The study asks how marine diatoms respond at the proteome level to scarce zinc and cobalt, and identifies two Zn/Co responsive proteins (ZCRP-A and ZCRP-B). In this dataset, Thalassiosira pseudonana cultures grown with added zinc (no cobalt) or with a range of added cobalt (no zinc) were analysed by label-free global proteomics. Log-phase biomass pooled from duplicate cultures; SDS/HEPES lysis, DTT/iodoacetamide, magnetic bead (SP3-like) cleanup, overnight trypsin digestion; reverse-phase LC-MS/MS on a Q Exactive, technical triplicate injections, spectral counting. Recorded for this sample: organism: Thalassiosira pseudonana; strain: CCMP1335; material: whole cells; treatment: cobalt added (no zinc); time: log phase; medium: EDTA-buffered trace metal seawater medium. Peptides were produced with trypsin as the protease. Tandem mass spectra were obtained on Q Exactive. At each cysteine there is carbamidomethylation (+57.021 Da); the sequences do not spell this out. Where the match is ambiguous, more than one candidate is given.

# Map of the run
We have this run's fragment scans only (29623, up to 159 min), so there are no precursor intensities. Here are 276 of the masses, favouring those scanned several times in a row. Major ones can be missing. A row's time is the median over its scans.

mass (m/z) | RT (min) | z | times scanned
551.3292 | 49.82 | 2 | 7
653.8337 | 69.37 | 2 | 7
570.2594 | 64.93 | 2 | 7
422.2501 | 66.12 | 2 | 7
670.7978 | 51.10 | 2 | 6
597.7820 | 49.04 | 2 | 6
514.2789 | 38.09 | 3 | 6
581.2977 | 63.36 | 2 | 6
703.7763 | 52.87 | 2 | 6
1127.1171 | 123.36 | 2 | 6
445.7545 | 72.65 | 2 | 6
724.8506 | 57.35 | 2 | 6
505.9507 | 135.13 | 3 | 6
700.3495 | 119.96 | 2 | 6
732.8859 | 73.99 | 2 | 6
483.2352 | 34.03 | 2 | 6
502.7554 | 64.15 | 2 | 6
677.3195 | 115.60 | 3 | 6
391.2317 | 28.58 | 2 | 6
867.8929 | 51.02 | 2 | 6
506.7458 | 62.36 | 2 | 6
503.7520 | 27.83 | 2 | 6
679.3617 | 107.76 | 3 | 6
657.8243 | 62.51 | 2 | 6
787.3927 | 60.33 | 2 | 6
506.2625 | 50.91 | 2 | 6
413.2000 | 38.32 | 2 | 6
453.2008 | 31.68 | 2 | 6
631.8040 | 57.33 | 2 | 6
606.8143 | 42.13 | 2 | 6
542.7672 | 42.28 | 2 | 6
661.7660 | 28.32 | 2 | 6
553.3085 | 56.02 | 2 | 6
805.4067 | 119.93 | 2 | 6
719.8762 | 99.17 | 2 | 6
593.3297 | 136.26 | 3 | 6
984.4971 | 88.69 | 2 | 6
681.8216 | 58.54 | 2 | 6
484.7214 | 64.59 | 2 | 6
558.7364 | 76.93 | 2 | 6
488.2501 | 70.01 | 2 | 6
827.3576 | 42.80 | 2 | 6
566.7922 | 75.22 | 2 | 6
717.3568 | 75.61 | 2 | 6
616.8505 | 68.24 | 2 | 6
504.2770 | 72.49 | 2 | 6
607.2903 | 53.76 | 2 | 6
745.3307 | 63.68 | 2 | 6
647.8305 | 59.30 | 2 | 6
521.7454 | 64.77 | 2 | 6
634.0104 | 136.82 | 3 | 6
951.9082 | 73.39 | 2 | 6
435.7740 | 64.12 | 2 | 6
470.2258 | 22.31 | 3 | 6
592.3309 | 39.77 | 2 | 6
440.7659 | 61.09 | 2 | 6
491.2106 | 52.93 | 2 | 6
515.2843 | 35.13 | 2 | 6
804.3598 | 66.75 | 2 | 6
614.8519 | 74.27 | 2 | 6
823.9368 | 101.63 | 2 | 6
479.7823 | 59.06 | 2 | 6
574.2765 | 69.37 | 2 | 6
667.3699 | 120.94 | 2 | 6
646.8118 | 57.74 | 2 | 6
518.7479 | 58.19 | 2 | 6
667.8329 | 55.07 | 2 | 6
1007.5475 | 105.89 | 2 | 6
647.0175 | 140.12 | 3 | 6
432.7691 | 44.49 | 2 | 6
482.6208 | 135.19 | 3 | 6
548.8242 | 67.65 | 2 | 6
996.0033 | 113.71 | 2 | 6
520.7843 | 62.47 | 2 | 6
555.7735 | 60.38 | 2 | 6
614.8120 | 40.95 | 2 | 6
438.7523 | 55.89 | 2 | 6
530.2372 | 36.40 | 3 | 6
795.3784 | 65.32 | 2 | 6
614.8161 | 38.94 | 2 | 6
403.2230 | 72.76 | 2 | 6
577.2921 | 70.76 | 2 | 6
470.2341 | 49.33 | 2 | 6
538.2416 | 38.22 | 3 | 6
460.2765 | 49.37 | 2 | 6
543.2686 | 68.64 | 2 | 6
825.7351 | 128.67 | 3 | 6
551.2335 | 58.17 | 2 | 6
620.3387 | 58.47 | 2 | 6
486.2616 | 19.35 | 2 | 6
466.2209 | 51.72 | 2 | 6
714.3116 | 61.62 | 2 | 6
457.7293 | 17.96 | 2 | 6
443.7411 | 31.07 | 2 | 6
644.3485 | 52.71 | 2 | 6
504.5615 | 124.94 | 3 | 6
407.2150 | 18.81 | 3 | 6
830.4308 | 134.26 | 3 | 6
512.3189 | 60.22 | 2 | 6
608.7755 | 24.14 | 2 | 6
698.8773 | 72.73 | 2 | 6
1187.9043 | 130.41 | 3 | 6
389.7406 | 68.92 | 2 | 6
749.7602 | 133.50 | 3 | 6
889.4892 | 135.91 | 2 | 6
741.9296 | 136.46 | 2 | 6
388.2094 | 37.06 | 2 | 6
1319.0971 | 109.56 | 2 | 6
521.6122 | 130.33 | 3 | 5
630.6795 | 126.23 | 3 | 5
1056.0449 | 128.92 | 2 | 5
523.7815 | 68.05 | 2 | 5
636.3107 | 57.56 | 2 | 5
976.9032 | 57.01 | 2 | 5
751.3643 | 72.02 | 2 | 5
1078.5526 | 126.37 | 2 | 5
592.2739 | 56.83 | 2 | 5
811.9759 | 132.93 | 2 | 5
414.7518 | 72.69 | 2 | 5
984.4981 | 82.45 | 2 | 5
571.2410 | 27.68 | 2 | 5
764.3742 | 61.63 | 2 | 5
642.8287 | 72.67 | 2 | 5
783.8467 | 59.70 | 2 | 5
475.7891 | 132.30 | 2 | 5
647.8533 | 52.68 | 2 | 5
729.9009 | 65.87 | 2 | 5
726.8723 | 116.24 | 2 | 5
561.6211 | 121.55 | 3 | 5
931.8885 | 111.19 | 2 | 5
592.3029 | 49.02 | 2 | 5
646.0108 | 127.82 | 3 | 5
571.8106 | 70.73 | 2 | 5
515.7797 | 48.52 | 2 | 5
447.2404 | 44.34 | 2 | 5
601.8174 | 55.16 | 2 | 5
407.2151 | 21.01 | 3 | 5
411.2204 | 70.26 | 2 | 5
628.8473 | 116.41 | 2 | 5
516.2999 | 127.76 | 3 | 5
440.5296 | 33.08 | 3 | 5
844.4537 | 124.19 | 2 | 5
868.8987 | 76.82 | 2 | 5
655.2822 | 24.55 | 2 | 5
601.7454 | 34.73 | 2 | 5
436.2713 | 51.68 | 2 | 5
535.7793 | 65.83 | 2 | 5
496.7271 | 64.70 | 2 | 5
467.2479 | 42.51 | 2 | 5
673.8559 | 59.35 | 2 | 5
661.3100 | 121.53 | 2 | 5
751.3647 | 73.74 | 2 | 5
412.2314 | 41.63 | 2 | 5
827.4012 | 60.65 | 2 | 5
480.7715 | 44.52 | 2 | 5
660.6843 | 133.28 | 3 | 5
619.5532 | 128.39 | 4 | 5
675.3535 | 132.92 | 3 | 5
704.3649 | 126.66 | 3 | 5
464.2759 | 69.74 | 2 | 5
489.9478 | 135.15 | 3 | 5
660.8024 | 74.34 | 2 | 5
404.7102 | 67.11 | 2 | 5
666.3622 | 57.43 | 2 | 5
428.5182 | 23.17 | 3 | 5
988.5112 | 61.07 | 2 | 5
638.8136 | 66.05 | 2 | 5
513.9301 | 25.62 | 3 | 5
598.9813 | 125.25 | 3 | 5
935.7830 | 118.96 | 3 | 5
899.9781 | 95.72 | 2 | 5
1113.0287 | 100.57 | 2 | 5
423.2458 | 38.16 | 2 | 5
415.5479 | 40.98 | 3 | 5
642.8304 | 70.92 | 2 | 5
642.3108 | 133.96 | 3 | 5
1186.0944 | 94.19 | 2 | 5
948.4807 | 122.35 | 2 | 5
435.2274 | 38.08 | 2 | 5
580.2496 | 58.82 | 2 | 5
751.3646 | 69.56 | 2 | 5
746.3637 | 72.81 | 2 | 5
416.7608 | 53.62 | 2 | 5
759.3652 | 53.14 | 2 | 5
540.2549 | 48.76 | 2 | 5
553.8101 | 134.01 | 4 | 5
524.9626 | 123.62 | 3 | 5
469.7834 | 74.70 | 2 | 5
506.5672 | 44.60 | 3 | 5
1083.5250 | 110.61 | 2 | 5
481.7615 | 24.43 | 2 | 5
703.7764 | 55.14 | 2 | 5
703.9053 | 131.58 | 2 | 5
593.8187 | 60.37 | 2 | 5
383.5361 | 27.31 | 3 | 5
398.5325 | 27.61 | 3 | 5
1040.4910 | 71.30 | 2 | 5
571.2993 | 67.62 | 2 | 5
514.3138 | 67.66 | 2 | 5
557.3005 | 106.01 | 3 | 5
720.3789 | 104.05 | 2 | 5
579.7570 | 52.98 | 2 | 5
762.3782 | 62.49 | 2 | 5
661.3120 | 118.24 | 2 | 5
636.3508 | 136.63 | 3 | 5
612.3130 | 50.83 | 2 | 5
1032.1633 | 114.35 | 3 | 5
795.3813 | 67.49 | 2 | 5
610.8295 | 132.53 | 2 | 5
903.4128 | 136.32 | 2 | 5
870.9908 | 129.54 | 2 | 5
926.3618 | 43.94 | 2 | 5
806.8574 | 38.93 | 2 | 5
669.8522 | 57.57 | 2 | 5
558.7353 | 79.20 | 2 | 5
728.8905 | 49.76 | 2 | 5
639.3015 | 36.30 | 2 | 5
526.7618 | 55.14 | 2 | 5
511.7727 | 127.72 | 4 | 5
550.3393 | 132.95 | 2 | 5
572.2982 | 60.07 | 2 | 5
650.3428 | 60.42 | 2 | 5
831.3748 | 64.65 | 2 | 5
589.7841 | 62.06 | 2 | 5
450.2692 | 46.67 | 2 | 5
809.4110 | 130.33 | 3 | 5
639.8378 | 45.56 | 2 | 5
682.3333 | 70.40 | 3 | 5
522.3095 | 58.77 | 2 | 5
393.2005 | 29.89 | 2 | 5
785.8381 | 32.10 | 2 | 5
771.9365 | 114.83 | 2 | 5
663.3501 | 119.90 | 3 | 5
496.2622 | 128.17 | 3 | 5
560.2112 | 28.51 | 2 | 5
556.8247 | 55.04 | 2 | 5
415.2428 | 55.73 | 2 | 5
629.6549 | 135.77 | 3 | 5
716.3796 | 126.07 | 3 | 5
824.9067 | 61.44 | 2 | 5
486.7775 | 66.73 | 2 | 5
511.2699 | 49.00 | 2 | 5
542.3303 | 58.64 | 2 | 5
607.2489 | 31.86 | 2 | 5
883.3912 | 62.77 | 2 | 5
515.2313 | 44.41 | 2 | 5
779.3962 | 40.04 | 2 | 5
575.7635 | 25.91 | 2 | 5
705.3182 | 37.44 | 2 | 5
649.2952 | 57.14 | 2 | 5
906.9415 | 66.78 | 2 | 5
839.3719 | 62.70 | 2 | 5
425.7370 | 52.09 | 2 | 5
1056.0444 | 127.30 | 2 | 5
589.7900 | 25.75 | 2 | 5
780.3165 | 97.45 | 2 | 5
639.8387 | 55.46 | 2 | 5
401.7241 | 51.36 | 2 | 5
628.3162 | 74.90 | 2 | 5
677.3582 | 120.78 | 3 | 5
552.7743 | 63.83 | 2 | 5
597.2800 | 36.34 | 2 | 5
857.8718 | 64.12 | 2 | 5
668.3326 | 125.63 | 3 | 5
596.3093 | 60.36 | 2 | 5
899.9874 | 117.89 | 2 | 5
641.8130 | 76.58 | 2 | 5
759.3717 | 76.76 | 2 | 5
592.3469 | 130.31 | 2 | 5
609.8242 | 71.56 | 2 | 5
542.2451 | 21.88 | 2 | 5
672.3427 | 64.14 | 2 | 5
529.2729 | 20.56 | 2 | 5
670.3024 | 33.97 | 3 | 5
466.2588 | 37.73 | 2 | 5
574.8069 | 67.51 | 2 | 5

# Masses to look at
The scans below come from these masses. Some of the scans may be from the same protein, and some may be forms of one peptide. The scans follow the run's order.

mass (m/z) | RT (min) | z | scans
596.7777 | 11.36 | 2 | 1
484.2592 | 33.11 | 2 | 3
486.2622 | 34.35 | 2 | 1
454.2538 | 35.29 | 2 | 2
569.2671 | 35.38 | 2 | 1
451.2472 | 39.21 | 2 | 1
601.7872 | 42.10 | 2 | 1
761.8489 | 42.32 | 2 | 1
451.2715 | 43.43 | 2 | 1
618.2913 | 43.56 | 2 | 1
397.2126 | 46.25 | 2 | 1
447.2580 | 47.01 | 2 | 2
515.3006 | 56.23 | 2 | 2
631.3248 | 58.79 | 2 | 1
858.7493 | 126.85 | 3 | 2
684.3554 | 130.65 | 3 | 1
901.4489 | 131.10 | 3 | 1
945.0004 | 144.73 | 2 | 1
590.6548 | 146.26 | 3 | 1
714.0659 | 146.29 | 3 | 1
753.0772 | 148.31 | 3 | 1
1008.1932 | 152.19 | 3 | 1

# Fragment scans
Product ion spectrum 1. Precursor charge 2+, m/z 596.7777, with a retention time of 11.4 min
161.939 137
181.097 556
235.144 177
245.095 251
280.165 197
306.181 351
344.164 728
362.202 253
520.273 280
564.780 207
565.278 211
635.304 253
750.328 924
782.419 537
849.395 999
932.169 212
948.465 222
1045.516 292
Marked peaks: 181.097: b2-64, 245.095: b2, 280.165: b3-64, 344.164: b3, 362.202: y3, 520.273: y5, 564.780: precursor-64^2, 565.278: precursor-64^2 M+1, 635.304: y6, 750.328: y7, 849.395: y8, 948.465: y9, 1045.516: y10
Likeliest peptide: M[Oxidation]PVVDDGTSQK [very high]
Source protein: ATP-dependent Clp protease proteolytic subunit (THAPSDRAFT_866, B8CGM1, Thalassiosira pseudonana)

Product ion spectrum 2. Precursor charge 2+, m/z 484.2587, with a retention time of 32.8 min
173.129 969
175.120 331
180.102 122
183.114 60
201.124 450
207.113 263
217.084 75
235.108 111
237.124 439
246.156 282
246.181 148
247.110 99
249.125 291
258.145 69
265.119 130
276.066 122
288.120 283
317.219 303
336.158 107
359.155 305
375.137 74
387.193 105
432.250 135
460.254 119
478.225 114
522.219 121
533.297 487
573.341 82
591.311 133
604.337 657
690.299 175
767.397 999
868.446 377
Marked peaks: 173.129: a2, 183.114: b2-18, 201.124: b2, 207.113: int. YA-28, 217.084: int. TD, 235.108: int. YA, 237.124: int. TY-28, 246.181: y2, 247.110: int. TY-18, 258.145: y5-18^2, 265.119: int. TY, 288.120: int. ATD, 317.219: y3, 336.158: int. TYA, 387.193: int. TDAV, 432.250: y4, 533.297: y5, 604.337: y6, 767.397: y7, 868.446: y8
Likeliest peptide: VTYATDAVK [very high]
Source protein: acetylglutamate kinase (THAPSDRAFT_21978, B8BW88, Thalassiosira pseudonana)

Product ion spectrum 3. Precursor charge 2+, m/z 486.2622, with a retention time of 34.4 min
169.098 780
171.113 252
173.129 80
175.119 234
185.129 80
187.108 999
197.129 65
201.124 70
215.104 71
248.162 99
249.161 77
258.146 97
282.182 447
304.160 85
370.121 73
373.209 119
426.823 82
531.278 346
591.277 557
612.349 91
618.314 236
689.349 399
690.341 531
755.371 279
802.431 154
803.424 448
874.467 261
Marked peaks: 169.098: b2, 175.119: y1, 185.129: int. AL, 258.146: int. VGT, 282.182: b3, 304.160: y2, 591.277: y5, 690.341: y6, 803.424: y7, 874.467: y8
Likeliest peptide: PALVGTEER [very high]
Source protein: Acyl-coenzyme A dehydrogenase (THAPS_269316, B5YP04, Thalassiosira pseudonana)

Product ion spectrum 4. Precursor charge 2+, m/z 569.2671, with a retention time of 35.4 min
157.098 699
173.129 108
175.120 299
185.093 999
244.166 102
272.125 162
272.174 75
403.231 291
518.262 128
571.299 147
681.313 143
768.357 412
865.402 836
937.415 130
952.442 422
Marked peaks: 157.098: a2, 175.120: y1, 185.093: b2, 272.125: b3, 403.231: y3, 518.262: y4, 768.357: y6, 865.402: y7, 952.442: y8
Likeliest peptide: SPSPSYDVER as its M+1 isotope [very high]
Source protein: PA14 domain-containing protein (THAPSDRAFT_24818, B8CCA3, Thalassiosira pseudonana)

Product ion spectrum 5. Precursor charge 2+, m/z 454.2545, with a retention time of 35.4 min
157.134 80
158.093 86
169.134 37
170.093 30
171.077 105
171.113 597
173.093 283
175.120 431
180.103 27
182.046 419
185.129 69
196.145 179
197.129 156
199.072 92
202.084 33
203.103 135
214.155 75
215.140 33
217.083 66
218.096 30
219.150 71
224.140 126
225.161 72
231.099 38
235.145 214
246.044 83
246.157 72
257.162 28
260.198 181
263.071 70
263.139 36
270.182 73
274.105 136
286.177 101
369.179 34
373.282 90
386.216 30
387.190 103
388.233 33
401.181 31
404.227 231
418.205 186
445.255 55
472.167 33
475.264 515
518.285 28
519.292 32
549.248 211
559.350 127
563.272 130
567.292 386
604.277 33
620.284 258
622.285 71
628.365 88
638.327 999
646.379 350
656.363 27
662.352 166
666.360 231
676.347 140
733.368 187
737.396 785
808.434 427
Marked peaks: 158.093: y1-17, 171.113: b2, 175.120: y1, 257.162: y2-17, 270.182: b3, 388.233: y3, 475.264: y4, 638.327: y5, 737.396: y6, 808.434: y7
Likeliest peptide: VAVYSNVR [very high]
Source protein: H(+)-exporting diphosphatase (THAPSDRAFT_39520, B8BUE1, Thalassiosira pseudonana)
Likely interfering peptide: TALAMGADR [z=2] - 173.093: b2, 286.177: b3, 418.205: y4, 549.248: y5, 620.284: y6, 733.368: y7

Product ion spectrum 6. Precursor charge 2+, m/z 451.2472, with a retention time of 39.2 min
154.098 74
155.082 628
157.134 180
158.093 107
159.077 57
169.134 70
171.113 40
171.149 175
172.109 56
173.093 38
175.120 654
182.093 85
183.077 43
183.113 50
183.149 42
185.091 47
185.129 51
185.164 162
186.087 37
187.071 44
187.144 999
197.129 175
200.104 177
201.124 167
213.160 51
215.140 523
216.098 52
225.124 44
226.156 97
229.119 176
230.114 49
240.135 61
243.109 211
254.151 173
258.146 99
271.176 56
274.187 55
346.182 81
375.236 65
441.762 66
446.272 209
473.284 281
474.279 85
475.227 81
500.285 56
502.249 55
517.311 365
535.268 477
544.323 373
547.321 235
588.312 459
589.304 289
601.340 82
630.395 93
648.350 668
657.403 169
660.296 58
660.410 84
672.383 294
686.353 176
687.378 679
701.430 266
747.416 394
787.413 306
Marked peaks: 155.082: b2, 158.093: y1-17, 175.120: y1, 226.156: a3, 254.151: b3, 274.187: y2, 375.236: y3, 535.268: y4, 648.350: y5, 747.416: y6
Likeliest peptide: GPVICTVR [very high]
Source protein: GTP cyclohydrolase II (THAPSDRAFT_268695, B8BZE2, Thalassiosira pseudonana)

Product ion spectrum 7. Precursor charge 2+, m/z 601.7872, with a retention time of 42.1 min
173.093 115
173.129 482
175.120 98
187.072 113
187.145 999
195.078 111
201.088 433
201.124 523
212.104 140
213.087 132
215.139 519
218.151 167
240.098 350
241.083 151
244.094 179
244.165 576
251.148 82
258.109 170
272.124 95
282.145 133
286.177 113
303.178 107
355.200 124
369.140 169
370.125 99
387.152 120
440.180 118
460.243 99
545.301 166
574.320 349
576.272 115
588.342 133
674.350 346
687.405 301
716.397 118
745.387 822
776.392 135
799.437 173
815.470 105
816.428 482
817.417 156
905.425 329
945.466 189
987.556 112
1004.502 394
Marked peaks: 175.120: y1, 187.072: b2, 240.098: b3-18, 258.109: b3, 272.124: int. AEA, 303.178: y3, 369.140: b4-18, 387.152: b4, 440.180: b5-18, 545.301: y5, 674.350: y6, 745.387: y7, 816.428: y8, 945.466: y9
Likeliest peptide: EGAEAAEEIAGR [very high]
Source protein: tryptophan--tRNA ligase (THAPSDRAFT_3461, B8BXV3, Thalassiosira pseudonana)

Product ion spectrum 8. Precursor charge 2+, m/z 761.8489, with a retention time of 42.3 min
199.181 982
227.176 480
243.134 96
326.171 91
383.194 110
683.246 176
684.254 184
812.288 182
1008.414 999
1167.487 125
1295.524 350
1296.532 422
Marked peaks: 199.181: a2, 227.176: b2, 243.134: int. IE, 326.171: int. PVE, 683.246: y5, 684.254: y5 M+1, 812.288: y6, 1008.414: y8, 1295.524: y11, 1296.532: y11 M+1
Likeliest peptide: IIEGTPVECSECK as its M+1 isotope [high]
Source protein: J domain-containing protein (THAPSDRAFT_40894, B8C522, Thalassiosira pseudonana)

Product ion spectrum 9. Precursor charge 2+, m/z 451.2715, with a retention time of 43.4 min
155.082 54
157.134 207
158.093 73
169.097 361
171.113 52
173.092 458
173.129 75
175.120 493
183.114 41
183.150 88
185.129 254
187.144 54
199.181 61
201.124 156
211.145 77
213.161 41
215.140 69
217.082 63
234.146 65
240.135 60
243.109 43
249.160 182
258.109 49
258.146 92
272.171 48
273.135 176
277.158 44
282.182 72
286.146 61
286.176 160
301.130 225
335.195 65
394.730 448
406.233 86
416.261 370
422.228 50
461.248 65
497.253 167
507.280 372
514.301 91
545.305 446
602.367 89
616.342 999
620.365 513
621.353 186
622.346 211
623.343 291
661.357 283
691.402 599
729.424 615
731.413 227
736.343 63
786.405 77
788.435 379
Marked peaks: 183.150: a2, 211.145: b2, 234.146: y2, 282.182: b3, 286.176: int. AIT, 335.195: y3, 394.730: y8^2, 406.233: y4, 507.280: y5, 620.365: y6, 691.402: y7
Likeliest peptide: LPAITATSK [very high]
Source protein: Uncharacterized protein (THAPSDRAFT_24584, B8CAX9, Thalassiosira pseudonana)

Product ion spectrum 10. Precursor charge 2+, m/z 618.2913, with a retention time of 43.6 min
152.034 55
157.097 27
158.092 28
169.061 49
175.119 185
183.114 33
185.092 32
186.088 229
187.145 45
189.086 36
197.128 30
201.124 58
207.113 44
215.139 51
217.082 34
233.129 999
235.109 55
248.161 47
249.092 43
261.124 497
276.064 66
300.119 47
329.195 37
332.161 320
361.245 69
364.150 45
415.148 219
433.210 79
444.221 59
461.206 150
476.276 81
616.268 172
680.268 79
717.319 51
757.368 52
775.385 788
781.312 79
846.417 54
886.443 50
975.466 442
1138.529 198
Marked peaks: 157.097: int. PS-28, 185.092: int. PS, 187.145: int. LT-28, 197.128: int. LT-18, 207.113: int. YA-28, 215.139: int. LT, 233.129: a2, 235.109: int. YA, 248.161: y2, 261.124: b2, 300.119: int. PSD, 332.161: b3, 361.245: y3, 364.150: int. YAE, 415.148: int. PSDD, 433.210: a4, 461.206: b4, 476.276: y4, 757.368: y7-18, 775.385: y7, 975.466: y9, 1138.529: y10
Likeliest peptide: PYAEPSDDLTK [very high]
Source protein: Acyl-coenzyme A dehydrogenase (THAPS_269316, B5YP04, Thalassiosira pseudonana)

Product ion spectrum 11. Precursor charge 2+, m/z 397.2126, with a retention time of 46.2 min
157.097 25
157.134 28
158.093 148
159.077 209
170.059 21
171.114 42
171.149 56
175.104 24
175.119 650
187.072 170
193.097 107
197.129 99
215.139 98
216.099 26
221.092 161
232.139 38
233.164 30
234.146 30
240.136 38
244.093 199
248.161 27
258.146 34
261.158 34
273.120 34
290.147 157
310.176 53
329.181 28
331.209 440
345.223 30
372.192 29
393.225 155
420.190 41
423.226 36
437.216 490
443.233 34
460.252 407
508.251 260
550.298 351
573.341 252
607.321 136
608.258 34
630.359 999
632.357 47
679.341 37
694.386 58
Marked peaks: 157.097: int. GV, 158.093: y1-17, 159.077: int. EG-28, 171.114: int. GL, 175.119: y1, 187.072: int. EG, 193.097: a2, 221.092: b2, 331.209: y3, 460.252: y4, 573.341: y5, 630.359: y6
Likeliest peptide: YGLEGVR [very high]
Source protein: J domain-containing protein (THAPSDRAFT_40894, B8C522, Thalassiosira pseudonana)

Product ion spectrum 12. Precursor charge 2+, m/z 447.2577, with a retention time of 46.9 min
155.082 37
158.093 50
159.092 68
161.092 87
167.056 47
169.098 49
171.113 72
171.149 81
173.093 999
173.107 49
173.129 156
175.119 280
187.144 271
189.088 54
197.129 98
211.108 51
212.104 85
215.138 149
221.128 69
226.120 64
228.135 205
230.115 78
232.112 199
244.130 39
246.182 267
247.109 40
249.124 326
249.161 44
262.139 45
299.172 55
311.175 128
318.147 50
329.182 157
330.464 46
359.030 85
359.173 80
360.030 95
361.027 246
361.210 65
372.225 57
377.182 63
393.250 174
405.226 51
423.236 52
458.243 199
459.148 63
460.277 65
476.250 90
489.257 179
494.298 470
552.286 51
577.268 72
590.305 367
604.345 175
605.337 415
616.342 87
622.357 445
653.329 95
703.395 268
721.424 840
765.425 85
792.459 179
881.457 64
Marked peaks: 155.082: b2-18, 171.113: int. AV, 173.093: b2, 212.104: int. QT-18, 221.128: int. TF-28, 228.135: int. VQ, 230.115: int. QT, 246.182: y2, 249.124: int. TF, 299.172: int. AVQ, 329.182: int. VQT, 359.173: int. QTF-18, 377.182: int. QTF, 393.250: y3, 476.250: int. VQTF, 494.298: y4, 604.345: y5-18, 622.357: y5, 721.424: y6, 792.459: y7
Likeliest peptide: TAVQTFVK [very high]
Source protein: Acyl-coenzyme A dehydrogenase (THAPS_269316, B5YP04, Thalassiosira pseudonana)

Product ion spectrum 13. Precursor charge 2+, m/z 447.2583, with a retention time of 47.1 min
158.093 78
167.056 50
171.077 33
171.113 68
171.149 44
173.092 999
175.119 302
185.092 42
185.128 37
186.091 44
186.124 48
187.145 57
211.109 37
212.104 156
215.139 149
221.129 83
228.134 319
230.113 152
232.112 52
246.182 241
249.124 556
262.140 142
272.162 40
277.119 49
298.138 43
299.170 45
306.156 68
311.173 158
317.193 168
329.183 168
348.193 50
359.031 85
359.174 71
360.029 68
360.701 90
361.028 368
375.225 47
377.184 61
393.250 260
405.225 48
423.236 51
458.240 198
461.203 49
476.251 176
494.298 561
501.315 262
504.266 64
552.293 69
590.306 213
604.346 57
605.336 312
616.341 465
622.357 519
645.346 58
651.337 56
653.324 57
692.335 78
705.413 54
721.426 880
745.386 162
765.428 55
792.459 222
Same precursor as scan 12 and at about the same time. Shared peaks include scan 12's b2, y2, y3, y4, y5, y6 and y7.
Marked peaks: 171.113: int. AV, 173.092: b2, 212.104: int. QT-18, 221.129: int. TF-28, 228.134: int. VQ, 230.113: int. QT, 246.182: y2, 249.124: int. TF, 272.162: b3, 299.170: int. AVQ, 311.173: int. VQT-18, 329.183: int. VQT, 348.193: int. TFV, 359.174: int. QTF-18, 377.184: int. QTF, 393.250: y3, 476.251: int. VQTF, 494.298: y4, 604.346: y5-18, 605.336: y5-17, 622.357: y5, 721.426: y6, 792.459: y7
Likeliest peptide: TAVQTFVK [very high]
Source protein: Acyl-coenzyme A dehydrogenase (THAPS_269316, B5YP04, Thalassiosira pseudonana)

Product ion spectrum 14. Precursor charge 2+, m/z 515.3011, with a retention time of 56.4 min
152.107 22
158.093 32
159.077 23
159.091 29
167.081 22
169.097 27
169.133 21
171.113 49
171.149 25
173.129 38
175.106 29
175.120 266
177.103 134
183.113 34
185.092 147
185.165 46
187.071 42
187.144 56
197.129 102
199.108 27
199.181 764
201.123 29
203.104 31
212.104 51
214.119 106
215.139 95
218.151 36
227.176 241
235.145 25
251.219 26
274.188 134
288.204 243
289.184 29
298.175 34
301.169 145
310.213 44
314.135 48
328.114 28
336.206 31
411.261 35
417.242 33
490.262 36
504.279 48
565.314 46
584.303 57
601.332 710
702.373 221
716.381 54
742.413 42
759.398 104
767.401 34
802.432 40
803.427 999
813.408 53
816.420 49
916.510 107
Marked peaks: 158.093: y1-17, 167.081: int. PS-18, 171.113: int. TP-28, 175.106: int. TT-28, 175.120: y1, 185.092: int. PS, 187.144: int. LT-28, 197.129: int. LT-18, 199.108: int. TP, 199.181: a2, 203.104: int. TT, 215.139: int. LT, 227.176: b2, 288.204: y2, 301.169: y5^2, 310.213: b3-18, 314.135: int. PSE, 411.261: b4-18, 417.242: y3, 504.279: y4, 584.303: y5-17, 601.332: y5, 702.373: y6, 803.427: y7, 916.510: y8
Likeliest peptide: LLTTPSEIR [very high]
Source protein: Acyl-coenzyme A dehydrogenase (THAPS_269316, B5YP04, Thalassiosira pseudonana)

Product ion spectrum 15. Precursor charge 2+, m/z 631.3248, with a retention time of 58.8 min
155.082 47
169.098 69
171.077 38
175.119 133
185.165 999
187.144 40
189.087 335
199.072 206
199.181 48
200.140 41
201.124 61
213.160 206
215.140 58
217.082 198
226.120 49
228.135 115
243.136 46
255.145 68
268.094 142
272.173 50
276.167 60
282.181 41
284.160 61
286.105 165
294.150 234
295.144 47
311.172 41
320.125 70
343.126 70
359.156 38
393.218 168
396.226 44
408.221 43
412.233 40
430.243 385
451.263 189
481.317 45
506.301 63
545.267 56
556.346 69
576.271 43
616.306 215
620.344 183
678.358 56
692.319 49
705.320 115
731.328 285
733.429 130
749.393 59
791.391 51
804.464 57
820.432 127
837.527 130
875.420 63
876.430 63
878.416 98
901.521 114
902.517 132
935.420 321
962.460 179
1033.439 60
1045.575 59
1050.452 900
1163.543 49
Marked peaks: 189.087: a2, 199.072: b2-18, 217.082: b2, 226.120: int. GPA, 282.181: int. PAL, 286.105: b3-18, 294.150: y2, 343.126: b4-18, 393.218: y3, 396.226: int. PALN, 451.263: y8^2, 506.301: y4, 556.346: y5-64, 620.344: y5, 733.429: y6, 804.464: y7, 901.521: y8, 1045.575: y10
Likeliest peptide: DTSGPALNIVM[Oxidation]K [very high]
Source protein: H(+)-exporting diphosphatase (THAPSDRAFT_39520, B8BUE1, Thalassiosira pseudonana)

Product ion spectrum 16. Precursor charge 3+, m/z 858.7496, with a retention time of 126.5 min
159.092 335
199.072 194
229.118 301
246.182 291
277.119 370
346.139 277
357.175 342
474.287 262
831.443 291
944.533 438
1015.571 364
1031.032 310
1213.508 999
Marked peaks: 229.118: int. LD, 246.182: y2, 277.119: b2, 346.139: b3-18, 831.443: y7, 944.533: y8, 1015.571: y9
Likeliest peptide: FESVNYAGTNTNNFALDELVEVK [high]
Source protein: Subunit IV of photosystem I (psaE, A0A8F0WFC9, Thalassiosira pseudonana)

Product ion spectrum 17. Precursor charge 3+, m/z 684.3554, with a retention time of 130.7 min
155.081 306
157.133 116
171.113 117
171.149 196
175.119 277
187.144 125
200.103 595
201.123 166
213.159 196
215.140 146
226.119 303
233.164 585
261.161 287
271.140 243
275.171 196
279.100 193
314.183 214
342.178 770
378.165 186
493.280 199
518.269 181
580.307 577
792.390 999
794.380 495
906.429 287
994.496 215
Marked peaks: 187.144: int. IT-28, 200.103: b3, 201.123: y2-17, 213.159: int. IV, 215.140: int. IT, 271.140: b4, 275.171: y3, 314.183: a5, 342.178: b5, 378.165: int. VYD, 493.280: y5, 580.307: y6, 792.390: y8, 906.429: y9
Likeliest peptide: GAAAAIVVYDITNPDSFAGAK [high]
Source protein: Canine-like rab-type small G protein (THAPSDRAFT_261381, B8BUG2, Thalassiosira pseudonana)

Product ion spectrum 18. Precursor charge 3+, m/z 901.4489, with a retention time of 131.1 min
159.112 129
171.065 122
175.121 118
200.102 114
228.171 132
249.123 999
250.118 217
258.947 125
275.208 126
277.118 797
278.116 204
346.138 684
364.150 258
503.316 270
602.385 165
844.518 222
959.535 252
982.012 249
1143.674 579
Relative to scan 16, the neutral mass is about 128.10 Da heavier. The peaks in common include scan 16's b2. Shifted by that mass: scan 16's y7 to 959.535 (y8 here), y9 to 1143.674 (y10 here).
Marked peaks: 228.171: int. VK, 249.123: a2, 250.118: int. NY-28, 275.208: y2, 277.118: b2, 278.116: int. NY, 346.138: b3-18, 364.150: b3, 503.316: y4, 602.385: y5, 844.518: y7, 959.535: y8, 982.012: y18^2, 1143.674: y10
Likeliest peptide: FESVNYAGTNTNNFALDELVEVKK [high]
Source protein: Subunit IV of photosystem I (psaE, A0A8F0WFC9, Thalassiosira pseudonana)

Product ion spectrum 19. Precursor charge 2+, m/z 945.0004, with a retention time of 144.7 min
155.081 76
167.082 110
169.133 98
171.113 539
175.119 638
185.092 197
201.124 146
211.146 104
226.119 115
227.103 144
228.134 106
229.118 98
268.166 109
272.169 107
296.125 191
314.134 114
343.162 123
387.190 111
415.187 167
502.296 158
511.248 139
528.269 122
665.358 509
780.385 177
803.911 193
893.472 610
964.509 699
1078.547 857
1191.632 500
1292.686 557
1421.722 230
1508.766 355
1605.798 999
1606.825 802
Marked peaks: 167.082: int. PS-18, 171.113: b2, 175.119: y1, 185.092: int. PS, 201.124: int. LD-28, 228.134: int. LN, 229.118: int. LD, 296.125: int. PSE-18, 314.134: int. PSE, 502.296: y4, 528.269: int. PSETL, 665.358: y5, 780.385: y6, 893.472: y7, 964.509: y8, 1078.547: y9, 1191.632: y10, 1292.686: y11, 1421.722: y12, 1508.766: y13, 1605.798: y14
Likeliest peptide: GILPSETLNALDYLVDR [very high]
Source protein: Uncharacterized protein (THAPSDRAFT_24584, B8CAX9, Thalassiosira pseudonana)

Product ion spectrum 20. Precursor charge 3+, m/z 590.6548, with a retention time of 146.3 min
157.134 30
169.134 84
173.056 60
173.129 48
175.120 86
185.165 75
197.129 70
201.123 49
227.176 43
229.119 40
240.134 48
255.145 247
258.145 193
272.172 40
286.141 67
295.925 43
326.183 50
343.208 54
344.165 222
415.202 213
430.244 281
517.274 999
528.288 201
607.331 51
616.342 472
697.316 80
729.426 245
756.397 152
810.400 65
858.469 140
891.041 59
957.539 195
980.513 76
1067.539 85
Marked peaks: 169.134: int. PV-28, 173.056: b2, 175.120: y1, 197.129: int. PV, 201.123: int. VE-28, 229.119: int. VE, 255.145: y2-17, 258.145: a3, 272.172: y2, 286.141: b3, 326.183: y3-17, 343.208: y3, 344.165: int. PVM[Oxidation], 415.202: int. PVM[Oxidation]A, 430.244: y4, 517.274: y5, 528.288: int. PVM[Oxidation]AL, 616.342: y6, 729.426: y7, 858.469: y8, 957.539: y9
Likeliest peptide: DGLPVM[Oxidation]ALVELVSSAPR [very high]
Source protein: V-type h-atpase subunit (THAPSDRAFT_262564, B8C360, Thalassiosira pseudonana)

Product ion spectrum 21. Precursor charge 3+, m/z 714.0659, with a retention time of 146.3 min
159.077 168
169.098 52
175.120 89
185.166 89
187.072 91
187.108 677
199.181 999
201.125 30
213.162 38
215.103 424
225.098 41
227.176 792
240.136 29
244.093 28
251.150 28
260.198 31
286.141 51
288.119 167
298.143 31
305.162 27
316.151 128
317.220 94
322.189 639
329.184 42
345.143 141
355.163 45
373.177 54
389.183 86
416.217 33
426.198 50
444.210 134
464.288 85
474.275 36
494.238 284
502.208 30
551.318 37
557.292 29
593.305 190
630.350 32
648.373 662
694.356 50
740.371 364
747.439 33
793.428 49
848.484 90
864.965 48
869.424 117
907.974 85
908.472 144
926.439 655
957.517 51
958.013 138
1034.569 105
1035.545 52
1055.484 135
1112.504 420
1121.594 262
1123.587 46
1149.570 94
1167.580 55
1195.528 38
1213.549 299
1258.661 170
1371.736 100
Marked peaks: 199.181: a2, 227.176: b2, 260.198: y2, 286.141: int. ADV, 317.220: y3, 329.184: int. VSAA, 345.143: int. SAAD, 389.183: int. PSFG, 464.288: y4, 551.318: y5, 630.350: y6-18, 648.373: y6, 747.439: y7, 793.428: y14^2, 848.484: y8, 907.974: y17^2, 908.472: y17^2 M+1, 957.517: y18^2, 1034.569: y9, 1121.594: y10, 1258.661: y11, 1371.736: y12
Likeliest peptide: LLVSAADVLHSWTVPSFGLK [very high]
Source protein: Cytochrome c oxidase subunit 2 (cox2, Q3S2A6, Thalassiosira pseudonana)
Likely interfering peptide: DVTGEGEFVGDFR [z=2] - 175.120: y1, 215.103: b2, 316.151: b3, 322.189: y2, 494.238: y4, 593.305: y5, 740.371: y6, 926.439: y8, 1055.484: y9, 1112.504: y10, 1213.549: y11

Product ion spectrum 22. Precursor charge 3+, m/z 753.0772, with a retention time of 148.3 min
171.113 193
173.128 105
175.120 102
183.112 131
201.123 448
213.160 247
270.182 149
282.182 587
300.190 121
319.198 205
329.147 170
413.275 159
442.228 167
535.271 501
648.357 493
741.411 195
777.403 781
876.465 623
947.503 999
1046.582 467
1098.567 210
Marked peaks: 171.113: int. VA, 173.128: a2, 183.112: b2-18, 201.123: b2, 213.160: int. VL, 270.182: int. VAV, 282.182: b3-18, 300.190: b3, 319.198: y3, 329.147: int. VND, 413.275: b4, 442.228: int. LVND, 535.271: y5, 648.357: y6, 741.411: b7, 777.403: y7, 876.465: y8, 947.503: y9, 1046.582: y10, 1098.567: b10
Likeliest peptide: VTVLVNDVEELVAVELSEATK [very high]
Source protein: ATP synthase epsilon chain, chloroplastic (atpE, A0T0R7, Thalassiosira pseudonana)

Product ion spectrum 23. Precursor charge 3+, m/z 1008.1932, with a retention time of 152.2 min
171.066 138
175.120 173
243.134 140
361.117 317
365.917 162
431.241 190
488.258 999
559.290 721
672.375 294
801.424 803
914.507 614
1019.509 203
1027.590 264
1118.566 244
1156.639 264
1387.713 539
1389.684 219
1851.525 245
Marked peaks: 175.120: y1, 243.134: int. LE, 361.117: int. CAE, 431.241: y4, 488.258: y5, 559.290: y6, 672.375: y7, 801.424: y8, 914.507: y9, 1027.590: y10, 1156.639: y11, 1387.713: y13
Likeliest peptide: M[Oxidation]GAGAPVYLAAVLEYLCAEILELAGNAAR [high]
Source protein: Histone H2A (THAPSDRAFT_19793, B8C3R9, Thalassiosira pseudonana)

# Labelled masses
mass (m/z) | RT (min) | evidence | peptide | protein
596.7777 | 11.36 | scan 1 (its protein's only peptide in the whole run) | M[Oxidation]PVVDDGTSQK | ATP-dependent Clp protease proteolytic subunit (B8CGM1) (rests on one peptide)
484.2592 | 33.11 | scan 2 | VTYATDAVK | acetylglutamate kinase (B8BW88)
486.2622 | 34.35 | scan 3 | PALVGTEER | Acyl-coenzyme A dehydrogenase (B5YP04)
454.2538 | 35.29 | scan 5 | VAVYSNVR | H(+)-exporting diphosphatase (B8BUE1)
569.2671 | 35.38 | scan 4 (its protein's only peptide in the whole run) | SPSPSYDVER as its M+1 isotope | PA14 domain-containing protein (B8CCA3) (rests on one peptide)
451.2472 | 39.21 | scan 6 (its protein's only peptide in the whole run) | GPVICTVR | GTP cyclohydrolase II (B8BZE2) (rests on one peptide)
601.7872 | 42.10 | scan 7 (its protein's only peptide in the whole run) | EGAEAAEEIAGR | tryptophan--tRNA ligase (B8BXV3) (rests on one peptide)
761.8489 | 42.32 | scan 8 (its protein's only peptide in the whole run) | IIEGTPVECSECK as its M+1 isotope | J domain-containing protein (B8C522) (rests on one peptide)
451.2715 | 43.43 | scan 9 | LPAITATSK | Uncharacterized protein (B8CAX9)
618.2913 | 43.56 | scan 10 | PYAEPSDDLTK | Acyl-coenzyme A dehydrogenase (B5YP04)
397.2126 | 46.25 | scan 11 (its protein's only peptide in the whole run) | YGLEGVR | J domain-containing protein (B8C522) (rests on one peptide)
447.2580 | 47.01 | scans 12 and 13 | TAVQTFVK | Acyl-coenzyme A dehydrogenase (B5YP04)
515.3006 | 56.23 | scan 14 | LLTTPSEIR | Acyl-coenzyme A dehydrogenase (B5YP04)
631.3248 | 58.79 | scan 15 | DTSGPALNIVM[Oxidation]K | H(+)-exporting diphosphatase (B8BUE1)
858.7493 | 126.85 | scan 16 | FESVNYAGTNTNNFALDELVEVK | psaE
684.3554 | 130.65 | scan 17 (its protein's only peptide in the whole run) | GAAAAIVVYDITNPDSFAGAK | Canine-like rab-type small G protein (B8BUG2) (rests on one peptide)
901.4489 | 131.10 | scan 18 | FESVNYAGTNTNNFALDELVEVKK | psaE
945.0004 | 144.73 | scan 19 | GILPSETLNALDYLVDR | Uncharacterized protein (B8CAX9)
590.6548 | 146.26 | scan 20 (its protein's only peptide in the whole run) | DGLPVM[Oxidation]ALVELVSSAPR | V-type h-atpase subunit (B8C360) (rests on one peptide)
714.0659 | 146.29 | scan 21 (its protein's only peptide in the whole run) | LLVSAADVLHSWTVPSFGLK | cox2 (rests on one peptide)
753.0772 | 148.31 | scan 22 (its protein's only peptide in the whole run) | VTVLVNDVEELVAVELSEATK | atpE (rests on one peptide)
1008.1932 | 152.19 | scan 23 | M[Oxidation]GAGAPVYLAAVLEYLCAEILELAGNAAR | Histone H2A (B8C3R9)

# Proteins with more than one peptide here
- Scans 3, 10, 12, 13 and 14: 4 peptides of Acyl-coenzyme A dehydrogenase (THAPS_269316, B5YP04, Thalassiosira pseudonana). These scans cover residues 514-521, 678-688, 693-701 and 785-793 of its 806 residues.
- Scans 5 and 15: 2 peptides of H(+)-exporting diphosphatase (THAPSDRAFT_39520, B8BUE1, Thalassiosira pseudonana). These scans cover residues 53-60 and 632-643 of its 668 residues.
- Scans 8 and 11: 2 peptides of J domain-containing protein (THAPSDRAFT_40894, B8C522, Thalassiosira pseudonana). These scans cover residues 70-76 and 135-147 of its 391 residues.
- Scans 9 and 19: 2 peptides of Uncharacterized protein (THAPSDRAFT_24584, B8CAX9, Thalassiosira pseudonana). These scans cover residues 12-28 and 36-44 of its 358 residues.
- Scans 16 and 18: 2 peptides of Subunit IV of photosystem I (psaE, A0A8F0WFC9, Thalassiosira pseudonana). These scans cover residues 40-63 of its 67 residues.